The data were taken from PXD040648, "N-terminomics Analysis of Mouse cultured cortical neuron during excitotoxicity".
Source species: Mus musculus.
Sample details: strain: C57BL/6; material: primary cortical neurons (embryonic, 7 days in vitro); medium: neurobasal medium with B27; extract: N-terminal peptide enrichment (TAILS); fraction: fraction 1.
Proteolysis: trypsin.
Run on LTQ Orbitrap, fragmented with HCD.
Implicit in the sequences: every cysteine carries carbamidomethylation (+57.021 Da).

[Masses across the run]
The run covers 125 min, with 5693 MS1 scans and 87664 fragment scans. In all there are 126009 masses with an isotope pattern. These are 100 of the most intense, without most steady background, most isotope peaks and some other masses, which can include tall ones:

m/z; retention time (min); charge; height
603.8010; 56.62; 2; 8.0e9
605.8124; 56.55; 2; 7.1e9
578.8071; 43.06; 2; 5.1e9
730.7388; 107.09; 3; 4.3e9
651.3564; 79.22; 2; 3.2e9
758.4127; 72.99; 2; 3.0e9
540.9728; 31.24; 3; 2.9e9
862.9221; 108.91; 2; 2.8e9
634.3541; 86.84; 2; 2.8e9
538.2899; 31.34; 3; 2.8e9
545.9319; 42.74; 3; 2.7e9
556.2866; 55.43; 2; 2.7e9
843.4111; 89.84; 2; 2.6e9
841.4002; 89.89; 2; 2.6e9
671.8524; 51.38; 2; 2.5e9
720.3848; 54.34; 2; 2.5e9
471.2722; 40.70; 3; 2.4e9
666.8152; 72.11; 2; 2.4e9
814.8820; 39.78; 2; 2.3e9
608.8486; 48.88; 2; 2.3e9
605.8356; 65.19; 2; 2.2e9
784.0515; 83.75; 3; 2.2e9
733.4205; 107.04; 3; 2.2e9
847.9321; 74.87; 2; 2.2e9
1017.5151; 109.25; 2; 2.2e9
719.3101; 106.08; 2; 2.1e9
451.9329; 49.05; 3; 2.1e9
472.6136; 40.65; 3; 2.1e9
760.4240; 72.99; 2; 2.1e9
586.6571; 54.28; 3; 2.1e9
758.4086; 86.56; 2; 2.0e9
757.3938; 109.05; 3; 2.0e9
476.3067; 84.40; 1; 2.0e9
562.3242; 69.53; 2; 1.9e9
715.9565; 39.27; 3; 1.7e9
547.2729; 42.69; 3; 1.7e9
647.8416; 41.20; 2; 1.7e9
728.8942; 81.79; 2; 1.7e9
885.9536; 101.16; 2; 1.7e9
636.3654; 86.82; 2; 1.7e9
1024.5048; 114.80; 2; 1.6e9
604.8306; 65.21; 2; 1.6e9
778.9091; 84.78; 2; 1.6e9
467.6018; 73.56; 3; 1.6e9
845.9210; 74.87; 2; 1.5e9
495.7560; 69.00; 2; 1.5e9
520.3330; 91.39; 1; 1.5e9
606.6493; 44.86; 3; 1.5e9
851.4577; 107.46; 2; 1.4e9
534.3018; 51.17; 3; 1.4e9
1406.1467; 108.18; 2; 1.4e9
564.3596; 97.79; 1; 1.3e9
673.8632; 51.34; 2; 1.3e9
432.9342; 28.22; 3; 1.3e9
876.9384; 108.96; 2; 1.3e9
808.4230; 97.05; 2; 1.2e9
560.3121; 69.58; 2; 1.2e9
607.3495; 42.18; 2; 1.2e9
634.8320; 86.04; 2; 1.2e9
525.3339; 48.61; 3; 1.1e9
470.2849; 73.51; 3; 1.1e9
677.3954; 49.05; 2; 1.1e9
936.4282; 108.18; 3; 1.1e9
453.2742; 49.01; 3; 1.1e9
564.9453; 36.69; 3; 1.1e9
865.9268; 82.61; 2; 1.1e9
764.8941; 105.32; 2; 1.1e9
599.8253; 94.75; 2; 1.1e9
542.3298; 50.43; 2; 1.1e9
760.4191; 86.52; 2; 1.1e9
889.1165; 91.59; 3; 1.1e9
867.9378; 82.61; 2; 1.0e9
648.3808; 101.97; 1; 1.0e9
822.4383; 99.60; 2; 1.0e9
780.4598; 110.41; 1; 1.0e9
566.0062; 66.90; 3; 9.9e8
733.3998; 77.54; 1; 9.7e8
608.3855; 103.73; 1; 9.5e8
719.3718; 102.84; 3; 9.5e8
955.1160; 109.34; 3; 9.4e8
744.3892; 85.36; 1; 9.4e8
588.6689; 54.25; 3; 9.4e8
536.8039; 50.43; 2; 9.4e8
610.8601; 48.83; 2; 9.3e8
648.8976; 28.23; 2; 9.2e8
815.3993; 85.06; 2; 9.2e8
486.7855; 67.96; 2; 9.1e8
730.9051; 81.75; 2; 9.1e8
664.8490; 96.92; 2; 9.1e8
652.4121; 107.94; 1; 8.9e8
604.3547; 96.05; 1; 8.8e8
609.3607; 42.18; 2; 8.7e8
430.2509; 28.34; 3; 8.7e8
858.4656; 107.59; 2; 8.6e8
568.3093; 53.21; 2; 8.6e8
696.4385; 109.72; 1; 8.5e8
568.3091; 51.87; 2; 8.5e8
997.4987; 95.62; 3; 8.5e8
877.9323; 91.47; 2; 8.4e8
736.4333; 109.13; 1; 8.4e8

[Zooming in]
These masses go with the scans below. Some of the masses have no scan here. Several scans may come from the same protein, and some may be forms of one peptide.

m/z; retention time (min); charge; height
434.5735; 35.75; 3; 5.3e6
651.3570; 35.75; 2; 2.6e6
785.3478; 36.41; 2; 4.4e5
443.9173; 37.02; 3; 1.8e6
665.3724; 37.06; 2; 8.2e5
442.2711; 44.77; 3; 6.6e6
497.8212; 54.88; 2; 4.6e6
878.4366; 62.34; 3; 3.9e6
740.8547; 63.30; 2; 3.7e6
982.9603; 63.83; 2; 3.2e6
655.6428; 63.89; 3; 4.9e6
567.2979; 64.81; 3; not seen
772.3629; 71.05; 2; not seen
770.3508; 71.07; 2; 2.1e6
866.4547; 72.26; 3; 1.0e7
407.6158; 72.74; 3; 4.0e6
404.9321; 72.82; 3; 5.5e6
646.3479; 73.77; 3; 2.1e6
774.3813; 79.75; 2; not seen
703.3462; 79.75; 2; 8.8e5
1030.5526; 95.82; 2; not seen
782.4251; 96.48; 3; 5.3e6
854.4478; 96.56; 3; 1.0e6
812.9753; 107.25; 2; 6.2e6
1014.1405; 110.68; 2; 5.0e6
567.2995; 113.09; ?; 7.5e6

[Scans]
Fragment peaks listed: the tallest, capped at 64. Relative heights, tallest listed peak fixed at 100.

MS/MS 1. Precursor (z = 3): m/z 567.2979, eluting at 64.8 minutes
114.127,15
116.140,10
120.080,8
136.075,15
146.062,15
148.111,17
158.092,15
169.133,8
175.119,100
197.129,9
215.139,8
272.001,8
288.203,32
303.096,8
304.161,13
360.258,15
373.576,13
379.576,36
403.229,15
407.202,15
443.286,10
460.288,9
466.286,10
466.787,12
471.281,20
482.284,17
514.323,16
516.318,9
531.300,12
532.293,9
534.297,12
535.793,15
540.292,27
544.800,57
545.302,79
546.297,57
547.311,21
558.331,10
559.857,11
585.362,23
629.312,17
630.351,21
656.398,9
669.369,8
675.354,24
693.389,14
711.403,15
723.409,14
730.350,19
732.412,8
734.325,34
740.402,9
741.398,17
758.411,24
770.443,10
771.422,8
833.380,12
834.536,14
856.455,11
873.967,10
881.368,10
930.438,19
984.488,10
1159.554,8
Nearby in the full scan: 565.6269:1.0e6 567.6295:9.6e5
Labelled peaks:
175.12	y1 +R
734.33	y6
833.38	y7 +V
930.44	y8 +P
629.31	y12++
443.29	b4
514.32	b5 +A
585.36	b6 +A
656.40	b7 +A
770.44	b8 +N
158.09	y1-NH3
136.08	immonium Y
Suggested sequence: [Dimethyl]-TSILAAANPVSGHYDR (probable, 90%)
Source protein: DNA replication licensing factor MCM6 (Mcm6, P97311)

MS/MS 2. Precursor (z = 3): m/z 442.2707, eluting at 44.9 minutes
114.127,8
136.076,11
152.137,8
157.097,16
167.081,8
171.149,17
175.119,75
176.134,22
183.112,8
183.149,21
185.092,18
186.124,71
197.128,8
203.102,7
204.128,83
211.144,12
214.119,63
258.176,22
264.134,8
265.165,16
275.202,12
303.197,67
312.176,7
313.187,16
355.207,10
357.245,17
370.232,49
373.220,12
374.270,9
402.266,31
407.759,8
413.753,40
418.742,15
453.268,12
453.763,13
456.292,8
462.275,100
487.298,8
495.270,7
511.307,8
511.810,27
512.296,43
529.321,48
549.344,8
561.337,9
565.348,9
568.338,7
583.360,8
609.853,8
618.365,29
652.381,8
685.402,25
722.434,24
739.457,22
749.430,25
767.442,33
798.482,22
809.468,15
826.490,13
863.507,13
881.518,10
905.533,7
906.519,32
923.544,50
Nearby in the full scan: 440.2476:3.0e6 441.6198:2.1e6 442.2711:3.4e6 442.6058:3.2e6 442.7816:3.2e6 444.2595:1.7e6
Labelled peaks:
175.12	y1 +R
529.32	y4 +PTR
265.17	y4++
739.46	y6 +PL
370.23	y6++
826.49	y7 +S
413.75	y7++
923.54	y8 +P
462.28	y8++
511.81	y9++ +V
618.37	y11++ +NV
204.13	b2 +[Dimethyl:2H(4)]-GN
303.20	b3 +V
402.27	b4 +V
511.31	y4-H2O
512.30	y4-NH3
722.43	y6-NH3
809.47	y7-NH3
905.53	y8-H2O
906.52	y8-NH3
453.27	y8-H2O++
453.76	y8-NH3++
609.85	y11-NH3++
568.34	b6-H2O
176.13	a2
275.20	a3
374.27	a4
157.10	int. PS-CO
167.08	int. PS-H2O
183.15	int. PL-CO
185.09	int. PS
186.12	int. NV-CO
197.13	int. VP
211.14	int. PL
214.12	int. NV
313.19	int. NVV
355.21	int. PTR
565.35	int. PLPTR
Suggested sequence: [Dimethyl:2H(4)]-GNVVPSPLPTRR (probable, 90%)
Source protein: Calcium-regulated heat stable protein 1 (Carhsp1, Q9CR86)

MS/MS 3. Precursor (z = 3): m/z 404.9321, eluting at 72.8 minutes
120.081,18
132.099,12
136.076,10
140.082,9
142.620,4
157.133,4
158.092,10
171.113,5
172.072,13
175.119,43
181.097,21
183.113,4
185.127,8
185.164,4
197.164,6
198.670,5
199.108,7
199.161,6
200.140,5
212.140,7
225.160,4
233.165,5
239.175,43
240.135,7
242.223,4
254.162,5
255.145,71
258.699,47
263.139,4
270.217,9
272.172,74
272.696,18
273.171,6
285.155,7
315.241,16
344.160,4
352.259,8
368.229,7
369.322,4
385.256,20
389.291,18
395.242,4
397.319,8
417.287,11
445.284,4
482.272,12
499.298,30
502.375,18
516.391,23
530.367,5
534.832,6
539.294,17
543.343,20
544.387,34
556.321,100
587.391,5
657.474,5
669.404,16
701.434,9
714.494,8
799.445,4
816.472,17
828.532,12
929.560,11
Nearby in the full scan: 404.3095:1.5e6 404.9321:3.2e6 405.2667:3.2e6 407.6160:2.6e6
Labelled peaks:
175.12	y1 +R
272.17	y2 +P
385.26	y3 +L
499.30	y4 +N
556.32	y5 +G
669.40	y6 +I
816.47	y7 +F
929.56	y8 +L
543.34	y9++ +K[Dimethyl]
142.62	b2++ +[Dimethyl]-VK[Dimethyl]
397.32	b3 +L
199.16	b3++
544.39	b4 +F
272.70	b4++
657.47	b5 +I
714.49	b6 +G
828.53	b7 +N
158.09	y1-NH3
254.16	y2-H2O
255.15	y2-NH3
368.23	y3-NH3
482.27	y4-NH3
539.29	y5-NH3
799.45	y7-NH3
534.83	y9-NH3++
369.32	a3
516.39	a4
171.11	int. IG
172.07	int. GN
242.22	int. K[Dimethyl]L-CO
270.22	int. K[Dimethyl]L
285.16	int. IGN
417.29	int. K[Dimethyl]LF
530.37	int. K[Dimethyl]LFI
120.08	immonium F
Suggested sequence: [Dimethyl]-VK[Dimethyl]LFIGNLPR (probable, 90%)
Source protein: RNA-binding protein 4B (Rbm4b, Q8VE92) (or a close relative)

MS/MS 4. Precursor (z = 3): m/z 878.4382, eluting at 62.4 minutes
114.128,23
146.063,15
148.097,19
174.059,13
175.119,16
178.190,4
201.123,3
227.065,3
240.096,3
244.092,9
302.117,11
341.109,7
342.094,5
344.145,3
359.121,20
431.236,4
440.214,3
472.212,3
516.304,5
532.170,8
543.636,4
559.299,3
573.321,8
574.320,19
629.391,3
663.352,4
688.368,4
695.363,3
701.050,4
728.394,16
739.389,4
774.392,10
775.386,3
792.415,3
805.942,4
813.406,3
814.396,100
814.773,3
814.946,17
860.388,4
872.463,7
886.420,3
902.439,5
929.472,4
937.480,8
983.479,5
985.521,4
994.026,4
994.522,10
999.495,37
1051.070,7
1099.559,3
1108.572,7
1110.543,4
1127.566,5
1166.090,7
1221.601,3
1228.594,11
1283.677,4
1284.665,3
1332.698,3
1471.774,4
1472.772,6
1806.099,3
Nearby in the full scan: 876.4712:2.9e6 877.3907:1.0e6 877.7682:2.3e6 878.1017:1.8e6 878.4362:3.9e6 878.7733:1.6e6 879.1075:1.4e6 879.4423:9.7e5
Labelled peaks:
175.12	y1 +R
431.24	y3 +QQ
559.30	y4 +Q
774.39	y6 +SQ
902.44	y7 +Q
999.50	y8 +P
1127.57	y9 +Q
1228.59	y10 +T
1471.77	y12 +SK[Dimethyl]
937.48	y15++ +MDK[Dimethyl]
994.03	y16++ +L
1166.09	b19++
1110.54	y9-NH3
805.94	y13-NH3++
985.52	y16-NH3++
1099.56	y18-NH3++
1221.60	b20-NH3++
344.15	int. DDL
359.12	int. QDD
1472.77	y12 iso1
Suggested sequence: [Dimethyl]-M[Oxidation]QDDLLMDK[Dimethyl]SK[Dimethyl]TQPQSQQQQR (probable, 90%)
Source protein: Cytoplasmic polyadenylation element-binding protein 3 (Cpeb3, Q7TN99)

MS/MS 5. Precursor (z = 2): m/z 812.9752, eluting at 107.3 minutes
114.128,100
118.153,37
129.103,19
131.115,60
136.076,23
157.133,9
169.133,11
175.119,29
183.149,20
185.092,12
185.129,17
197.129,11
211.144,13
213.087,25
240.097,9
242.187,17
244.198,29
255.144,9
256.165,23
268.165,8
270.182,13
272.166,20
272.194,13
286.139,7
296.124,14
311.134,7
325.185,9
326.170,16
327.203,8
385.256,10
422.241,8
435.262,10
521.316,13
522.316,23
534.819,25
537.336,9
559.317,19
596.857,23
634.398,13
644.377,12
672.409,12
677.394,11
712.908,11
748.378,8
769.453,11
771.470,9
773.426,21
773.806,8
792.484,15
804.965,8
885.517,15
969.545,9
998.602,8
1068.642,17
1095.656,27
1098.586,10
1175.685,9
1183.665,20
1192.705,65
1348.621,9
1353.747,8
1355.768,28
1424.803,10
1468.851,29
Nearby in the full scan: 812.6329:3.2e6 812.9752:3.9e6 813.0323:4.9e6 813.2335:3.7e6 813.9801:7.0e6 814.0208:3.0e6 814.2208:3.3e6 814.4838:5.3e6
Labelled peaks:
175.12	y1 +R
559.32	y5
672.41	y6 +L
771.47	y7 +V
885.52	y8 +N
998.60	y9 +I
1095.66	y10 +P
1192.71	y11 +P
596.86	y11++
1355.77	y12 +Y
1468.85	y13 +I
270.18	b2 +[Dimethyl]-QI
1175.69	y11-NH3
129.10	a1
242.19	a2
325.19	int. PIN
327.20	int. INV
422.24	int. PPIN
537.34	int. PINVL
634.40	int. PPINVL
136.08	immonium Y
Suggested sequence: [Dimethyl]-QIYPPINVLPSLSR (probable, 90%)
Source protein: V-type proton ATPase subunit B, brain isoform (Atp6v1b2, P62814)

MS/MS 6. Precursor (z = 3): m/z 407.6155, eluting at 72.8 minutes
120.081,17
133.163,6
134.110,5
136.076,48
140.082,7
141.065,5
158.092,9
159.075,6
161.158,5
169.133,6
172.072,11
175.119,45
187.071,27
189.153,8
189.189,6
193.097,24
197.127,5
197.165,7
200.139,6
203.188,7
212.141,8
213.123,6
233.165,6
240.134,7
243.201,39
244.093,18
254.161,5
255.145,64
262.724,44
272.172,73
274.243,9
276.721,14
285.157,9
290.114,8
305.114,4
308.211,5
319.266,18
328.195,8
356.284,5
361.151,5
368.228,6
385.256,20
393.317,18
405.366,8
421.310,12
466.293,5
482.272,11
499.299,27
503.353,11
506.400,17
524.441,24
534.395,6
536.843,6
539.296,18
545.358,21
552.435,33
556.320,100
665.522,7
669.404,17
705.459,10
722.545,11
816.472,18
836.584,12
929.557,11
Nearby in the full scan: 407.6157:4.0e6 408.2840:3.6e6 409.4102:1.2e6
Relative to scan 3, the neutral mass is about 8.05 Da heavier. Recurring here: that scan's y1, y2, y3, y4, y5, y6, y7 and y8. Shifted by that mass, divided by the ion's charge: scan 3's b3 to 405.37, b3++ to 203.19, b4 to 552.44, b4++ to 276.72, b5 to 665.52.
Labelled peaks:
175.12	y1 +R
272.17	y2 +P
385.26	y3 +L
499.30	y4 +N
556.32	y5 +G
669.40	y6 +I
816.47	y7 +F
929.56	y8 +L
545.36	y9++ +K[Dimethyl:2H(4)]
405.37	b3 +[Dimethyl:2H(4)]-VK[Dimethyl:2H(4)]L
203.19	b3++
552.44	b4 +F
276.72	b4++
665.52	b5 +I
722.55	b6 +G
836.58	b7 +N
158.09	y1-NH3
254.16	y2-H2O
255.15	y2-NH3
368.23	y3-NH3
482.27	y4-NH3
539.30	y5-NH3
536.84	y9-NH3++
524.44	a4
172.07	int. GN
274.24	int. K[Dimethyl:2H(4)]L
285.16	int. IGN
421.31	int. K[Dimethyl:2H(4)]LF
534.40	int. K[Dimethyl:2H(4)]LFI
120.08	immonium F
Suggested sequence: [Dimethyl:2H(4)]-VK[Dimethyl:2H(4)]LFIGNLPR (probable, 90%)
Source protein: RNA-binding protein 4B (Rbm4b, Q8VE92) (or a close relative)

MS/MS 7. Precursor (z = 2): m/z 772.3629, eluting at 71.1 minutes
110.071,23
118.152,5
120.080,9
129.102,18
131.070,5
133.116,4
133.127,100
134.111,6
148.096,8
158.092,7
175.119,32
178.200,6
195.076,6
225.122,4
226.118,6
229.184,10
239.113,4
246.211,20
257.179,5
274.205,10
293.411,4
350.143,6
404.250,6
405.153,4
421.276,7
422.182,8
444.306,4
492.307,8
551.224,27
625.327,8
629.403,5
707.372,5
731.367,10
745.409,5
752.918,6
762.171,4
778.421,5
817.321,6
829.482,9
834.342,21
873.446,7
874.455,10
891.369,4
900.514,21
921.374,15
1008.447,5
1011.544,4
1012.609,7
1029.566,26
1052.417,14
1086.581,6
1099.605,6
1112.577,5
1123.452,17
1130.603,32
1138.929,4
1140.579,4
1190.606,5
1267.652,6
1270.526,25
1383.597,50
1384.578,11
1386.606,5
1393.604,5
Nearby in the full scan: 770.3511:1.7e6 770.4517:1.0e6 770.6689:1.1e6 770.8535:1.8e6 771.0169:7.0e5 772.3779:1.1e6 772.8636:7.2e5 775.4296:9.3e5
Labelled peaks:
175.12	y1 +R
422.18	y3 +CS
551.22	y4 +E
834.34	y7 +PAD
921.37	y8 +S
1052.42	y9 +M
1123.45	y10 +A
1270.53	y11 +F
1383.60	y12 +L
274.21	b2 +[Dimethyl:2H(4)]-QL
421.28	b3 +F
492.31	b4 +A
158.09	y1-NH3
405.15	y3-NH3
817.32	y7-NH3
257.18	b2-NH3
404.25	b3-NH3
133.13	a1
246.21	a2
120.08	immonium F
Suggested sequence: [Dimethyl:2H(4)]-QLFAMSPADECSR (probable, 90%)
Source protein: Transmembrane protein 178B (Tmem178b, A0A5F8MQ13)

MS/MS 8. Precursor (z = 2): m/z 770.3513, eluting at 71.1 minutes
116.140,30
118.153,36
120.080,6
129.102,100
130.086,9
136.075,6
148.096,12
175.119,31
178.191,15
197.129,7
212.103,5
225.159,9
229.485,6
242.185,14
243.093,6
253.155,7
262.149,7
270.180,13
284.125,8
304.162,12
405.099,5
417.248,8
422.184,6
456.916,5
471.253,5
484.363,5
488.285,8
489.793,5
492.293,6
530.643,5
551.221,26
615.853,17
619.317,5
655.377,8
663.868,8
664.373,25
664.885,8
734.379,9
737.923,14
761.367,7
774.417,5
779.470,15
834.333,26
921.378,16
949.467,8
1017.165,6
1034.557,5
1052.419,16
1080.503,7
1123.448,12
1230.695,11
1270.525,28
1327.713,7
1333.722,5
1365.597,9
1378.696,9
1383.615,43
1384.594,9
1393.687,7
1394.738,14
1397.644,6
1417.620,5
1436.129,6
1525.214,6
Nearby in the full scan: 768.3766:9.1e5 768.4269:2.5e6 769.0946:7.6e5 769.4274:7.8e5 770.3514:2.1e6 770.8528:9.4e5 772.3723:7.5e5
Compared with scan 7, this peptide measures about 4.02 Da lighter. Recurring here: scan 7's y3, y4, y7, y8, y9, y10, y11 and y12. Shifted by that mass: that scan's b2 to 270.18, b3 to 417.25, b4 to 488.29.
Labelled peaks:
175.12	y1 +R
262.15	y2 +S
422.18	y3 +C
551.22	y4 +E
834.33	y7 +PAD
921.38	y8 +S
1052.42	y9 +M
1123.45	y10 +A
1270.53	y11 +F
1383.62	y12 +L
270.18	b2 +[Dimethyl]-QL
417.25	b3 +F
488.29	b4 +A
619.32	b5 +M
1365.60	b12
253.16	b2-NH3
471.25	b4-NH3
129.10	a1
242.19	a2
284.13	int. PAD
120.08	immonium F
Suggested sequence: [Dimethyl]-QLFAMSPADECSR (probable, 90%)
Source protein: Transmembrane protein 178B (Tmem178b, A0A5F8MQ13)

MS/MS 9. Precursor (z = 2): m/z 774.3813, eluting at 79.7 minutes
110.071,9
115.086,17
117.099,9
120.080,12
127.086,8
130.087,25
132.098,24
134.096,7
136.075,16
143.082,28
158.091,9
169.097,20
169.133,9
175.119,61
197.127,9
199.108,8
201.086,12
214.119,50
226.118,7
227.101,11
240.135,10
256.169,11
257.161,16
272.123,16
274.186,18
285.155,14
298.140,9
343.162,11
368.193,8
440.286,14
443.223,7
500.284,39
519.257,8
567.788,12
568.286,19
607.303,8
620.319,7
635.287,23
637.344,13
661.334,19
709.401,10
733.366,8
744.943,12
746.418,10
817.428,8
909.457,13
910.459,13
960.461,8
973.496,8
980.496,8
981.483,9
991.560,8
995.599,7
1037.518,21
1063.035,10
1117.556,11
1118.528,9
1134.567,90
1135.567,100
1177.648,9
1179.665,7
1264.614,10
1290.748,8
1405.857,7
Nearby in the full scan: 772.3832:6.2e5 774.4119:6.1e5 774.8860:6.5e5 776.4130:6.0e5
Labelled peaks:
175.12	y1 +R
274.19	y2 +V
500.28	y4 +PE
637.34	y5 +H
909.46	y8 +GSQ
980.50	y9 +A
1037.52	y10 +G
519.26	y10++
1134.57	y11 +P
567.79	y11++
143.08	b2 +AA
214.12	b3 +A
285.16	b4 +A
158.09	y1-NH3
257.16	y2-NH3
620.32	y5-NH3
115.09	a2
199.11	int. EP-CO
201.09	int. AE
226.12	int. PGA
227.10	int. EP
272.12	int. AAE
298.14	int. AEP
343.16	int. AAAE
110.07	immonium H
910.46	y8 iso1
1135.57	y11 iso1
Suggested sequence: AAAAEPGAGSQHPEVR (confident, 99%)
Source protein: DNA replication licensing factor MCM6 (Mcm6, P97311)

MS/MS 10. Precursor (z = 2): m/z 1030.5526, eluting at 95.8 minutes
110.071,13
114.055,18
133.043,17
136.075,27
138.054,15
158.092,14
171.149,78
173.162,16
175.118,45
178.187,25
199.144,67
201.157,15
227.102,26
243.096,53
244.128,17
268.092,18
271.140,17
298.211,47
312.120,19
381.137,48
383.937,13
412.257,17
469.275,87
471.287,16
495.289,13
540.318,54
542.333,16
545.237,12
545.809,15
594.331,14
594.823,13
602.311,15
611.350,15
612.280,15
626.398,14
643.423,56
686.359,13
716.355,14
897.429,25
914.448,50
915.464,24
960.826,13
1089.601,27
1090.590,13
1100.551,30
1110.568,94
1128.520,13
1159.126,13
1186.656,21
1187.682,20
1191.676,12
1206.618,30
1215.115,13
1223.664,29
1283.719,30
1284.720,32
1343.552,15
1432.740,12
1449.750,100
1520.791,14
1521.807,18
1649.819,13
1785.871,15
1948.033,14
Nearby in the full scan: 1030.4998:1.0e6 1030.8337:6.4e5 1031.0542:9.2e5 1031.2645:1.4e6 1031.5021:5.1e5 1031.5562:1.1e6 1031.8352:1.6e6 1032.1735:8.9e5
Labelled peaks:
175.12	y1 +R
602.31	y6
716.36	y8 +GG
914.45	y10 +PT
1110.57	y12 +PV
1223.66	y13 +L
1449.75	y15 +PE
1520.79	y16 +A
199.14	b2 +[Dimethyl]-GI
298.21	b3 +V
412.26	b4 +N
469.28	b5 +G
540.32	b6 +A
611.35	b7 +A
158.09	y1-NH3
897.43	y10-NH3
1206.62	y13-NH3
1432.74	y15-NH3
594.33	b7-NH3
171.15	a2
227.10	int. PE
271.14	int. VNG
1521.81	y16 iso1
Suggested sequence: [Dimethyl]-GIVNGAAPELPVPTGGPMAGAR (probable, 90%)
Source protein: V-type proton ATPase subunit B, brain isoform (Atp6v1b2, P62814)

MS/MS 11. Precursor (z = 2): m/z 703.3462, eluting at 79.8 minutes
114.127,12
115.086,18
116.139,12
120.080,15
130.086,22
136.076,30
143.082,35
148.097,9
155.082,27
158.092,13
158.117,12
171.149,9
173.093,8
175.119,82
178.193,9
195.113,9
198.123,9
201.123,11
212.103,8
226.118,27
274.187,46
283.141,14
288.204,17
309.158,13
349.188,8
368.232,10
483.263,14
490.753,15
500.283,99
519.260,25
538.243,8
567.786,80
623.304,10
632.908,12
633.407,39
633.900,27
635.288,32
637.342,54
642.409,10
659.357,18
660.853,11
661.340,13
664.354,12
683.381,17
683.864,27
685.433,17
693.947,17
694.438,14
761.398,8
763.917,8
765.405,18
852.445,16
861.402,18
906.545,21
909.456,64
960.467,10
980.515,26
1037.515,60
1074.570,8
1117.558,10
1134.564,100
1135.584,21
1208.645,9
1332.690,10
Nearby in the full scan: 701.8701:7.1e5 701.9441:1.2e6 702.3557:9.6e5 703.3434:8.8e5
Against scan 9, the neutral mass is about 142.07 Da lighter. Shared peaks include that scan's y2, y4, y5, y8, y10, y10++, y11 and y11++.
Labelled peaks:
175.12	y1 +R
274.19	y2 +V
500.28	y4 +PE
637.34	y5 +H
765.41	y6 +Q
909.46	y8 +GS
490.75	y9++ +A
1037.52	y10 +G
519.26	y10++
1134.56	y11 +P
567.79	y11++
143.08	b2 +AA
158.09	y1-NH3
623.30	y12-H2O++
115.09	a2
155.08	int. PG
226.12	int. PGA
283.14	int. PGAG
Suggested sequence: AAEPGAGSQHPEVR (confident, 99%)
Source protein: DNA replication licensing factor MCM6 (Mcm6, P97311)

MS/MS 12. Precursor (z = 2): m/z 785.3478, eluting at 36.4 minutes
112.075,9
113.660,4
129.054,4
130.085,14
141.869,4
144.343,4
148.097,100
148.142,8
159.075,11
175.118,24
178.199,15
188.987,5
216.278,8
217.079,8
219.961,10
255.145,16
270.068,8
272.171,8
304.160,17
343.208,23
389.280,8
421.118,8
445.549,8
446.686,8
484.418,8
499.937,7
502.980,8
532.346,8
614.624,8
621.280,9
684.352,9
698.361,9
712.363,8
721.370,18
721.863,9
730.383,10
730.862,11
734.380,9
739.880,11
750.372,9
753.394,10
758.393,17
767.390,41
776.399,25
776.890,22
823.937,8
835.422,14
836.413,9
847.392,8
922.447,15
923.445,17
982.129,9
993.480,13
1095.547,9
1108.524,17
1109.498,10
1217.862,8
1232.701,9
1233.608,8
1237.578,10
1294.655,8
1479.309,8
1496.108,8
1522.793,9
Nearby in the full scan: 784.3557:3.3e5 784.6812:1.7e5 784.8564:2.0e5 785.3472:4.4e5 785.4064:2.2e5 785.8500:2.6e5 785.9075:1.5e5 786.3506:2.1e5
Labelled peaks:
175.12	y1 +R
304.16	y2 +E
621.28	y5 +TSE
734.38	y6 +L
835.42	y7 +T
922.45	y8 +S
993.48	y9 +A
1108.52	y10 +D
1237.58	y11 +E
159.08	b2 +AS
923.45	y8 iso1
Suggested sequence: ASSSEDASTLTSEER (confident, 99%)
Source protein: Leucine-zipper-like transcriptional regulator 1 (Lztr1, Q9CQ33)

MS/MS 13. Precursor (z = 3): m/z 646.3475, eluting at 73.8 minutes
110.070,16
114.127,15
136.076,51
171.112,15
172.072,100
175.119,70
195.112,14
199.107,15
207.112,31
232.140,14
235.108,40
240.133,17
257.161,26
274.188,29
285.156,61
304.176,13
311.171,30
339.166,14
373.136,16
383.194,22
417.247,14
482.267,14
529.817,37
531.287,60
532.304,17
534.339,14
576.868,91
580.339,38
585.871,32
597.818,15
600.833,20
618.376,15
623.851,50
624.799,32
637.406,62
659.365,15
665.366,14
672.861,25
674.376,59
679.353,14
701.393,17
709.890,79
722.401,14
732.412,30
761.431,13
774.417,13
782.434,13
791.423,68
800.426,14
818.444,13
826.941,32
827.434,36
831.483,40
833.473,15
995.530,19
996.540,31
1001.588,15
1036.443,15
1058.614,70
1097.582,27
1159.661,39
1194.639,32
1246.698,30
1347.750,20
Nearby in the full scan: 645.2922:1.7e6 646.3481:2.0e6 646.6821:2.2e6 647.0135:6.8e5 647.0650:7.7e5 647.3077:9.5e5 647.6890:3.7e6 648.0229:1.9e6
Labelled peaks:
175.12	y1 +R
232.14	y2 +G
618.38	y5 +K[Dimethyl]MV
732.41	y6 +N
831.48	y7 +V
1001.59	y9 +GI
1058.61	y10 +G
529.82	y10++
1159.66	y11 +T
580.34	y11++
1246.70	y12 +S
623.85	y12++
1347.75	y13 +T
674.38	y13++
709.89	y14++ +A
791.42	y15++ +Y
826.94	y16++ +A
172.07	b2 +GN
285.16	b3 +L
665.37	y13-H2O++
339.17	b4-NH3
257.16	a3
171.11	int. GI
207.11	int. AY-CO
235.11	int. AY
136.08	immonium Y
Suggested sequence: GNLAYATSTGGIVNK[Dimethyl]MVGR (probable, 85%) / anything else (unlikely, 15%)
Source protein: Isoaspartyl peptidase/L-asparaginase (Asrgl1, Q8C0M9)

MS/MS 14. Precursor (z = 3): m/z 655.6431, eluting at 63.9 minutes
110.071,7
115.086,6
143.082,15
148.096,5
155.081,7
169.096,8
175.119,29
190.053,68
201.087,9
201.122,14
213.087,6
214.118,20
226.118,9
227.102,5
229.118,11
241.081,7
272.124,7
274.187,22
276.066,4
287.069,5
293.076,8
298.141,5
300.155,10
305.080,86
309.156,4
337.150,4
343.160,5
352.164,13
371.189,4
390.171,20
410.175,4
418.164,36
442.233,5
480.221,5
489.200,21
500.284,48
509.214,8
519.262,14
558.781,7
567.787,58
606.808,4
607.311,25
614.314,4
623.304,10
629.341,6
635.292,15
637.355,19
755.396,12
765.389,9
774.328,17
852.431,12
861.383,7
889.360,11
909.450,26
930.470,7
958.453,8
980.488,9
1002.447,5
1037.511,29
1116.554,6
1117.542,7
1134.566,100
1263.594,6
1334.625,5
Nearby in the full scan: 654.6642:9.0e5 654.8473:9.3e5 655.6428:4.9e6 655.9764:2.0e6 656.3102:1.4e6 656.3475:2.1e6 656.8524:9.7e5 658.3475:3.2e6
Compared with scan 9, this peptide measures about 417.16 Da heavier. The peaks in common include that scan's y2, y4, y8, y9, y10, y10++, y11 and y11++.
Labelled peaks:
175.12	y1 +R
274.19	y2 +V
500.28	y4 +PE
852.43	y7 +SQH
909.45	y8 +G
980.49	y9 +A
1037.51	y10 +G
519.26	y10++
1134.57	y11 +P
567.79	y11++
1263.59	y12 +E
190.05	b1 +[Acetyl]-M[Oxidation]
305.08	b2 +D
418.16	b3 +L
489.20	b4 +A
1116.55	y11-H2O
1117.54	y11-NH3
558.78	y11-H2O++
623.30	y12-H2O++
241.08	b2-CH4SO
287.07	b2-H2O
390.17	a3
115.09	int. AA-CO
143.08	int. AA
155.08	int. PG
201.09	int. AE
201.12	int. DL-CO
214.12	int. AAA
226.12	int. PGA
227.10	int. EP
229.12	int. DL
272.12	int. AAE
298.14	int. AEP
300.16	int. DLA
343.16	int. AAAE
371.19	int. DLAA
410.18	int. GSQH
110.07	immonium H
Suggested sequence: [Acetyl]-M[Oxidation]DLAAAAEPGAGSQHPEVR (confident, 99%)
Source protein: DNA replication licensing factor MCM6 (Mcm6, P97311)

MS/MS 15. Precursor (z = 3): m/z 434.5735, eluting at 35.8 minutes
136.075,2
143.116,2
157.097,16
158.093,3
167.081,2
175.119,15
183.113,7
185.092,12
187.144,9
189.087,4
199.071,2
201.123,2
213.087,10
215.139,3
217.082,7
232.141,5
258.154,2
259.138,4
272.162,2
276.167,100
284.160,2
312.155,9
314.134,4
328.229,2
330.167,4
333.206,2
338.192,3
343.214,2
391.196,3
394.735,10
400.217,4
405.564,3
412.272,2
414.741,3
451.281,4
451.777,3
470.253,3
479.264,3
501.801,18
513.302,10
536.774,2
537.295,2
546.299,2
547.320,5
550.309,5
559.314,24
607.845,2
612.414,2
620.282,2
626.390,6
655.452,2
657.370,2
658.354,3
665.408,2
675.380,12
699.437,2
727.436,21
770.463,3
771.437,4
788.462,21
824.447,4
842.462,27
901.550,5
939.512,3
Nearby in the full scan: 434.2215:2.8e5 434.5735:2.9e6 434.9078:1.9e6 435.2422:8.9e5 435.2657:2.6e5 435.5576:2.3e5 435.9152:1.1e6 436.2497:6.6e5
Labelled peaks:
175.12	y1 +R
276.17	y2 +T
391.20	y3 +D
547.32	y4 +K[Dimethyl]
675.38	y5 +Q
338.19	y5++
788.46	y6 +L
394.74	y6++
901.55	y7 +I
451.28	y7++
501.80	y8++ +T
559.31	y9++ +D
607.85	y10++ +P
405.56	y10+++
185.09	b2 +SP
158.09	y1-NH3
258.15	y2-H2O
259.14	y2-NH3
657.37	y5-H2O
658.35	y5-NH3
771.44	y6-NH3
550.31	y9-H2O++
167.08	b2-H2O
157.10	a2
187.14	int. TI-CO
189.09	int. DT-CO
199.07	int. DT-H2O
213.09	int. PD
215.14	int. TI
217.08	int. DT
272.16	int. K[Dimethyl]D
312.16	int. DTI-H2O
314.13	int. PDT
330.17	int. DTI
400.22	int. QK[Dimethyl]D
513.30	int. LQK[Dimethyl]D
Suggested sequence: SPDTILQK[Dimethyl]DTR (probable, 90%)
Source protein: Eukaryotic translation initiation factor 2 subunit 2 (Eif2s2, Q99L45)

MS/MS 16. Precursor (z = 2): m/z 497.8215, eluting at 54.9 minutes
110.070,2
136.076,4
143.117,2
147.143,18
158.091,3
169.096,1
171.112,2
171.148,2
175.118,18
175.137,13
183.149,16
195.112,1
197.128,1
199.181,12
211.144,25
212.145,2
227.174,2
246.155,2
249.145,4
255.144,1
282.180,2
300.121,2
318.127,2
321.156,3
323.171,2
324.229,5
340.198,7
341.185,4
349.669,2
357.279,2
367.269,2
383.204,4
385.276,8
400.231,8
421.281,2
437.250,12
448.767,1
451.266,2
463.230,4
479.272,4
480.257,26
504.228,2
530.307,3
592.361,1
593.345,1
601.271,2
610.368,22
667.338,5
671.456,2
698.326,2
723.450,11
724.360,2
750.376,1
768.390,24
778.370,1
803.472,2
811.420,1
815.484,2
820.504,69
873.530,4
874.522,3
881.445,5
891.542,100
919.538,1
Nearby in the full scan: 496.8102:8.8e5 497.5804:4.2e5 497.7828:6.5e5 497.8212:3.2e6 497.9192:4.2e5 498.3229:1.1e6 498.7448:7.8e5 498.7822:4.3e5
Labelled peaks:
175.12	y1 +R
246.16	y2 +A
400.23	y4 +PG
249.15	y5++ +P
610.37	y6 +L
723.45	y7 +L
820.50	y8 +P
891.54	y9 +A
175.14	b2 +[Dimethyl:2H(4)]-AA
385.28	b4 +PL
158.09	y1-NH3
383.20	y4-NH3
480.26	y5-NH3
593.35	y6-NH3
803.47	y8-NH3
874.52	y9-NH3
147.14	a2
357.28	a4
169.10	int. AP
183.15	int. PL-CO
195.11	int. PP
199.18	int. LL-CO
211.14	int. PL
227.17	int. LL
282.18	int. APL
323.17	int. PPGA
324.23	int. PLL
421.28	int. PLLP
Suggested sequence: [Dimethyl:2H(4)]-AAPLLPPGAR (probable, 90%)
Source protein: Probable E3 ubiquitin-protein ligase DTX3 (Dtx3, Q80V91)

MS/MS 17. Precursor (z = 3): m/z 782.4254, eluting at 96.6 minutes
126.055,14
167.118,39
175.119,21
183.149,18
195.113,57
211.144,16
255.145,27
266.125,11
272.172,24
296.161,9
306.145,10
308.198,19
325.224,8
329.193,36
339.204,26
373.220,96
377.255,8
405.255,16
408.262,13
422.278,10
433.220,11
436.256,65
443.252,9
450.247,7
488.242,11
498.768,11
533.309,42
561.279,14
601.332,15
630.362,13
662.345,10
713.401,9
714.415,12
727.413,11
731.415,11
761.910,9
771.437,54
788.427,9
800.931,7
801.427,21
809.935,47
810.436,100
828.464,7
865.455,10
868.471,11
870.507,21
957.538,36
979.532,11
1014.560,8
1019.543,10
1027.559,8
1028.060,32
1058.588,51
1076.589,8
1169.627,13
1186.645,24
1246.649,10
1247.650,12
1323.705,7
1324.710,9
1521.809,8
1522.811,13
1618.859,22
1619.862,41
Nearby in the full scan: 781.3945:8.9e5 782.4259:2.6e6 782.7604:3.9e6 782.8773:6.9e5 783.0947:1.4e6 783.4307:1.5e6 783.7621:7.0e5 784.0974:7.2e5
Labelled peaks:
175.12	y1 +R
272.17	y2 +P
373.22	y3 +T
601.33	y5 +LD
714.42	y6 +L
771.44	y7 +G
870.51	y8 +V
957.54	y9 +S
1058.59	y10 +T
1186.65	y11 +Q
1323.71	y12 +H
1521.81	y14 +PT
1618.86	y15 +P
809.94	y15++
1027.56	y19++
195.11	b2 +PP
727.41	b7
255.15	y2-NH3
1169.63	y11-NH3
800.93	y15-H2O++
865.46	y16-NH3++
167.12	a2
183.15	int. PL-CO
211.14	int. PL
266.13	int. HQ
296.16	int. PPT
308.20	int. PPL
339.20	int. PLQ
433.22	int. PPTH
436.26	int. PPLQ
443.25	int. LLDT
533.31	int. PPPLQ
561.28	int. PPTHQ
630.36	int. PPPPLQ
1324.71	y12 iso1
1522.81	y14 iso1
1619.86	y15 iso1
Suggested sequence: PPPPPLQPPTHQTSVGLLDTPR (confident, 99%)
Source protein: Calcium-regulated heat stable protein 1 (Carhsp1, Q9CR86)

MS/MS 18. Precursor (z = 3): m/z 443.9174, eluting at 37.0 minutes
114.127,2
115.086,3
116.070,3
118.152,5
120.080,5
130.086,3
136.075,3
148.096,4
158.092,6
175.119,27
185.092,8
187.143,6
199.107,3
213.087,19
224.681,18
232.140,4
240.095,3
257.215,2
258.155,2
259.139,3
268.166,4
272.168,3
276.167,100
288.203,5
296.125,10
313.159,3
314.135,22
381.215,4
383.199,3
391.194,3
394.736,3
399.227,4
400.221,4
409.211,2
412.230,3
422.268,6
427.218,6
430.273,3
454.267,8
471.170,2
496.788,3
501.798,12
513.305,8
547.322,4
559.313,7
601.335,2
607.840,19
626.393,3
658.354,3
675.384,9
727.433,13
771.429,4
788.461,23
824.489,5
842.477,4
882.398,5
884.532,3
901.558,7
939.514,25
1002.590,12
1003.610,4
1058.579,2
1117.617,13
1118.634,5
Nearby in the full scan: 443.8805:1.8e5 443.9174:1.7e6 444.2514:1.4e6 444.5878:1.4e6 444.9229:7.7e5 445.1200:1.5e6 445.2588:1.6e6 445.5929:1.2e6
Compared with scan 15, the neutral mass is about 28.03 Da heavier. The peaks in common include that scan's y4, y5, y6, y6++, y7, y8++, y9++ and y10++.
Labelled peaks:
175.12	y1 +R
276.17	y2 +T
391.19	y3 +D
547.32	y4 +K[Dimethyl]
675.38	y5 +Q
788.46	y6 +L
394.74	y6++
901.56	y7 +I
1002.59	y8 +T
501.80	y8++
1117.62	y9 +D
559.31	y9++
607.84	y10++ +P
116.07	b1 +[Dimethyl]-S
158.09	y1-NH3
258.16	y2-H2O
259.14	y2-NH3
658.35	y5-NH3
771.43	y6-NH3
884.53	y7-NH3
185.09	int. PD-CO
213.09	int. PD
296.13	int. PDT-H2O
314.14	int. PDT
400.22	int. QK[Dimethyl]D
427.22	int. PDTI
513.31	int. LQK[Dimethyl]D
Suggested sequence: [Dimethyl]-SPDTILQK[Dimethyl]DTR (probable, 90%)
Source protein: Eukaryotic translation initiation factor 2 subunit 2 (Eif2s2, Q99L45)

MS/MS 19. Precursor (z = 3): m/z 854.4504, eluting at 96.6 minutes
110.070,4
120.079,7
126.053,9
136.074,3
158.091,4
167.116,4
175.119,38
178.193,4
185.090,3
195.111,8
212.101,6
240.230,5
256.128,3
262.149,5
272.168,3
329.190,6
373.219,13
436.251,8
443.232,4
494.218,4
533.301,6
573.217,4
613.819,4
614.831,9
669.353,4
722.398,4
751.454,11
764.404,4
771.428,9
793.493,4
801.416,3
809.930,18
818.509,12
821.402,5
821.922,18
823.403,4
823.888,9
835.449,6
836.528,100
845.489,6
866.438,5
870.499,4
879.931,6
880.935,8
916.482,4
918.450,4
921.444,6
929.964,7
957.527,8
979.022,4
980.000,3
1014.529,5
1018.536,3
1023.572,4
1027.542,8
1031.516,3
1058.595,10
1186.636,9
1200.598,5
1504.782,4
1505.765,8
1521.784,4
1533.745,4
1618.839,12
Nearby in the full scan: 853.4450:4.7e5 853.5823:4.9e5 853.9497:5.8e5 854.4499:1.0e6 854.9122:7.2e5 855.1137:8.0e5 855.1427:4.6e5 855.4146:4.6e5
Relative to scan 17, this peptide measures about 216.07 Da heavier. The peaks in common include that scan's y8, y9, y10, y11, y14, y15, y15++ and y19++.
Labelled peaks:
175.12	y1 +R
272.17	y2 +P
373.22	y3 +T
771.43	y7
870.50	y8 +V
957.53	y9 +S
1058.60	y10 +T
1186.64	y11 +Q
1521.78	y14 +PTH
1618.84	y15 +P
809.93	y15++
979.02	y18++ +PLQ
1027.54	y19++ +P
158.09	y1-NH3
1504.78	y14-NH3
801.42	y15-NH3++
1018.54	y19-H2O++
436.25	int. PPLQ
533.30	int. PPPLQ
110.07	immonium H
Suggested sequence: SEPPPPPLQPPTHQTSVGLLDTPR (confident, 99%)
Source protein: Calcium-regulated heat stable protein 1 (Carhsp1, Q9CR86)

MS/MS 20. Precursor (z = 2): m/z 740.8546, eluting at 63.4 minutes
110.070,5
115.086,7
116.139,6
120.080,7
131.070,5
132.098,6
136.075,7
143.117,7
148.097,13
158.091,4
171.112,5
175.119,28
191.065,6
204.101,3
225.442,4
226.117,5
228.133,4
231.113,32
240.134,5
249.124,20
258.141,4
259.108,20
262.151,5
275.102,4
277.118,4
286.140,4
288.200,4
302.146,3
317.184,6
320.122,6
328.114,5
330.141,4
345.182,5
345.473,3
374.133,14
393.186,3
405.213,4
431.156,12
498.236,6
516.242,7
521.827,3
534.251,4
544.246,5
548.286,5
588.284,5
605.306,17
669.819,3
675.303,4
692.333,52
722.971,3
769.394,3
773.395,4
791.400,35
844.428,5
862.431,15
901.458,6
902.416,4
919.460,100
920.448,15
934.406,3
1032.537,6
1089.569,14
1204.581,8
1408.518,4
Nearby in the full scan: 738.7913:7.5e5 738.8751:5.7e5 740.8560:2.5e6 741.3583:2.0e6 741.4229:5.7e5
Labelled peaks:
175.12	y1 +R
262.15	y2 +S
548.29	y6
605.31	y7 +G
692.33	y8 +S
791.40	y9 +V
862.43	y10 +A
919.46	y11 +G
1032.54	y12 +I
1089.57	y13 +G
1204.58	y14 +D
277.12	b2 +EF
158.09	y1-NH3
345.18	y3-H2O
675.30	y8-NH3
773.40	y9-H2O
844.43	y10-H2O
901.46	y11-H2O
259.11	b2-H2O
374.13	b3-H2O
431.16	b4-H2O
544.25	b5-H2O
249.12	a2
143.12	int. GI-CO
171.11	int. GI
228.13	int. GIG
286.14	int. DGI
320.12	int. FDG
120.08	immonium F
Suggested sequence: EFDGIGAVSGGGATSR (confident, 99%)
Source protein: Galactocerebrosidase (Galc, P54818)

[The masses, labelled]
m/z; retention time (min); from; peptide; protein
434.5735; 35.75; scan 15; SPDTILQK[Dimethyl]DTR; Eif2s2
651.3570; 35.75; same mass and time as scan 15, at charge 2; SPDTILQK[Dimethyl]DTR; Eif2s2
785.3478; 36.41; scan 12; ASSSEDASTLTSEER; Lztr1
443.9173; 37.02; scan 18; [Dimethyl]-SPDTILQK[Dimethyl]DTR; Eif2s2
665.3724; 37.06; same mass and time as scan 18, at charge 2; [Dimethyl]-SPDTILQK[Dimethyl]DTR; Eif2s2
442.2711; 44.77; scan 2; [Dimethyl:2H(4)]-GNVVPSPLPTRR; Carhsp1
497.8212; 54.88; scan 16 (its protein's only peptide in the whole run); [Dimethyl:2H(4)]-AAPLLPPGAR; Dtx3 (rests on one peptide)
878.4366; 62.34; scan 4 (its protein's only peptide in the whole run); [Dimethyl]-M[Oxidation]QDDLLMDK[Dimethyl]SK[Dimethyl]TQPQSQQQQR; Cpeb3 (rests on one peptide)
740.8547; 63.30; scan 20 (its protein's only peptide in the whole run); EFDGIGAVSGGGATSR; Galc (rests on one peptide)
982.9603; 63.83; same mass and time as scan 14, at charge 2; [Acetyl]-M[Oxidation]DLAAAAEPGAGSQHPEVR; Mcm6
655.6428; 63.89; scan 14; [Acetyl]-M[Oxidation]DLAAAAEPGAGSQHPEVR; Mcm6
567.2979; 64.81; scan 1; [Dimethyl]-TSILAAANPVSGHYDR; Mcm6
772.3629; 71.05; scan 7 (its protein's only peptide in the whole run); [Dimethyl:2H(4)]-QLFAMSPADECSR; Tmem178b (rests on one peptide)
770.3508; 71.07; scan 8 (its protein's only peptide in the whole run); [Dimethyl]-QLFAMSPADECSR; Tmem178b (rests on one peptide)
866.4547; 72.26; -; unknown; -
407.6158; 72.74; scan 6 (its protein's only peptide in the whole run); [Dimethyl:2H(4)]-VK[Dimethyl:2H(4)]LFIGNLPR; Rbm4b (or a close relative) (rests on one peptide)
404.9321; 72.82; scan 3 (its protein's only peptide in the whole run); [Dimethyl]-VK[Dimethyl]LFIGNLPR; Rbm4b (or a close relative) (rests on one peptide)
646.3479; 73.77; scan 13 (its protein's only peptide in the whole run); GNLAYATSTGGIVNK[Dimethyl]MVGR; Asrgl1 (rests on one peptide)
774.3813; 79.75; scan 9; AAAAEPGAGSQHPEVR; Mcm6
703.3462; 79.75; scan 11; AAEPGAGSQHPEVR; Mcm6
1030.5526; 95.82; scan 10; [Dimethyl]-GIVNGAAPELPVPTGGPMAGAR; Atp6v1b2
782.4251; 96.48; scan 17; PPPPPLQPPTHQTSVGLLDTPR; Carhsp1
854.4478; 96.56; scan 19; SEPPPPPLQPPTHQTSVGLLDTPR; Carhsp1
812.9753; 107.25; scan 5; [Dimethyl]-QIYPPINVLPSLSR; Atp6v1b2
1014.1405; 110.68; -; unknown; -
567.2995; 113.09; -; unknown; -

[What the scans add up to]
- Scans 1, 9, 11 and 14: 4 peptides of DNA replication licensing factor MCM6 (Mcm6, P97311). These scans cover residues 1-19 and 497-512 of its 821 residues.
- Scans 2, 17 and 19: 3 peptides of Calcium-regulated heat stable protein 1 (Carhsp1, Q9CR86). These scans cover residues 3-26 and 37-48 of its 148 residues.
- Scans 5 and 10: 2 peptides of V-type proton ATPase subunit B, brain isoform (Atp6v1b2, P62814). These scans cover residues 8-29 and 387-400 of its 511 residues.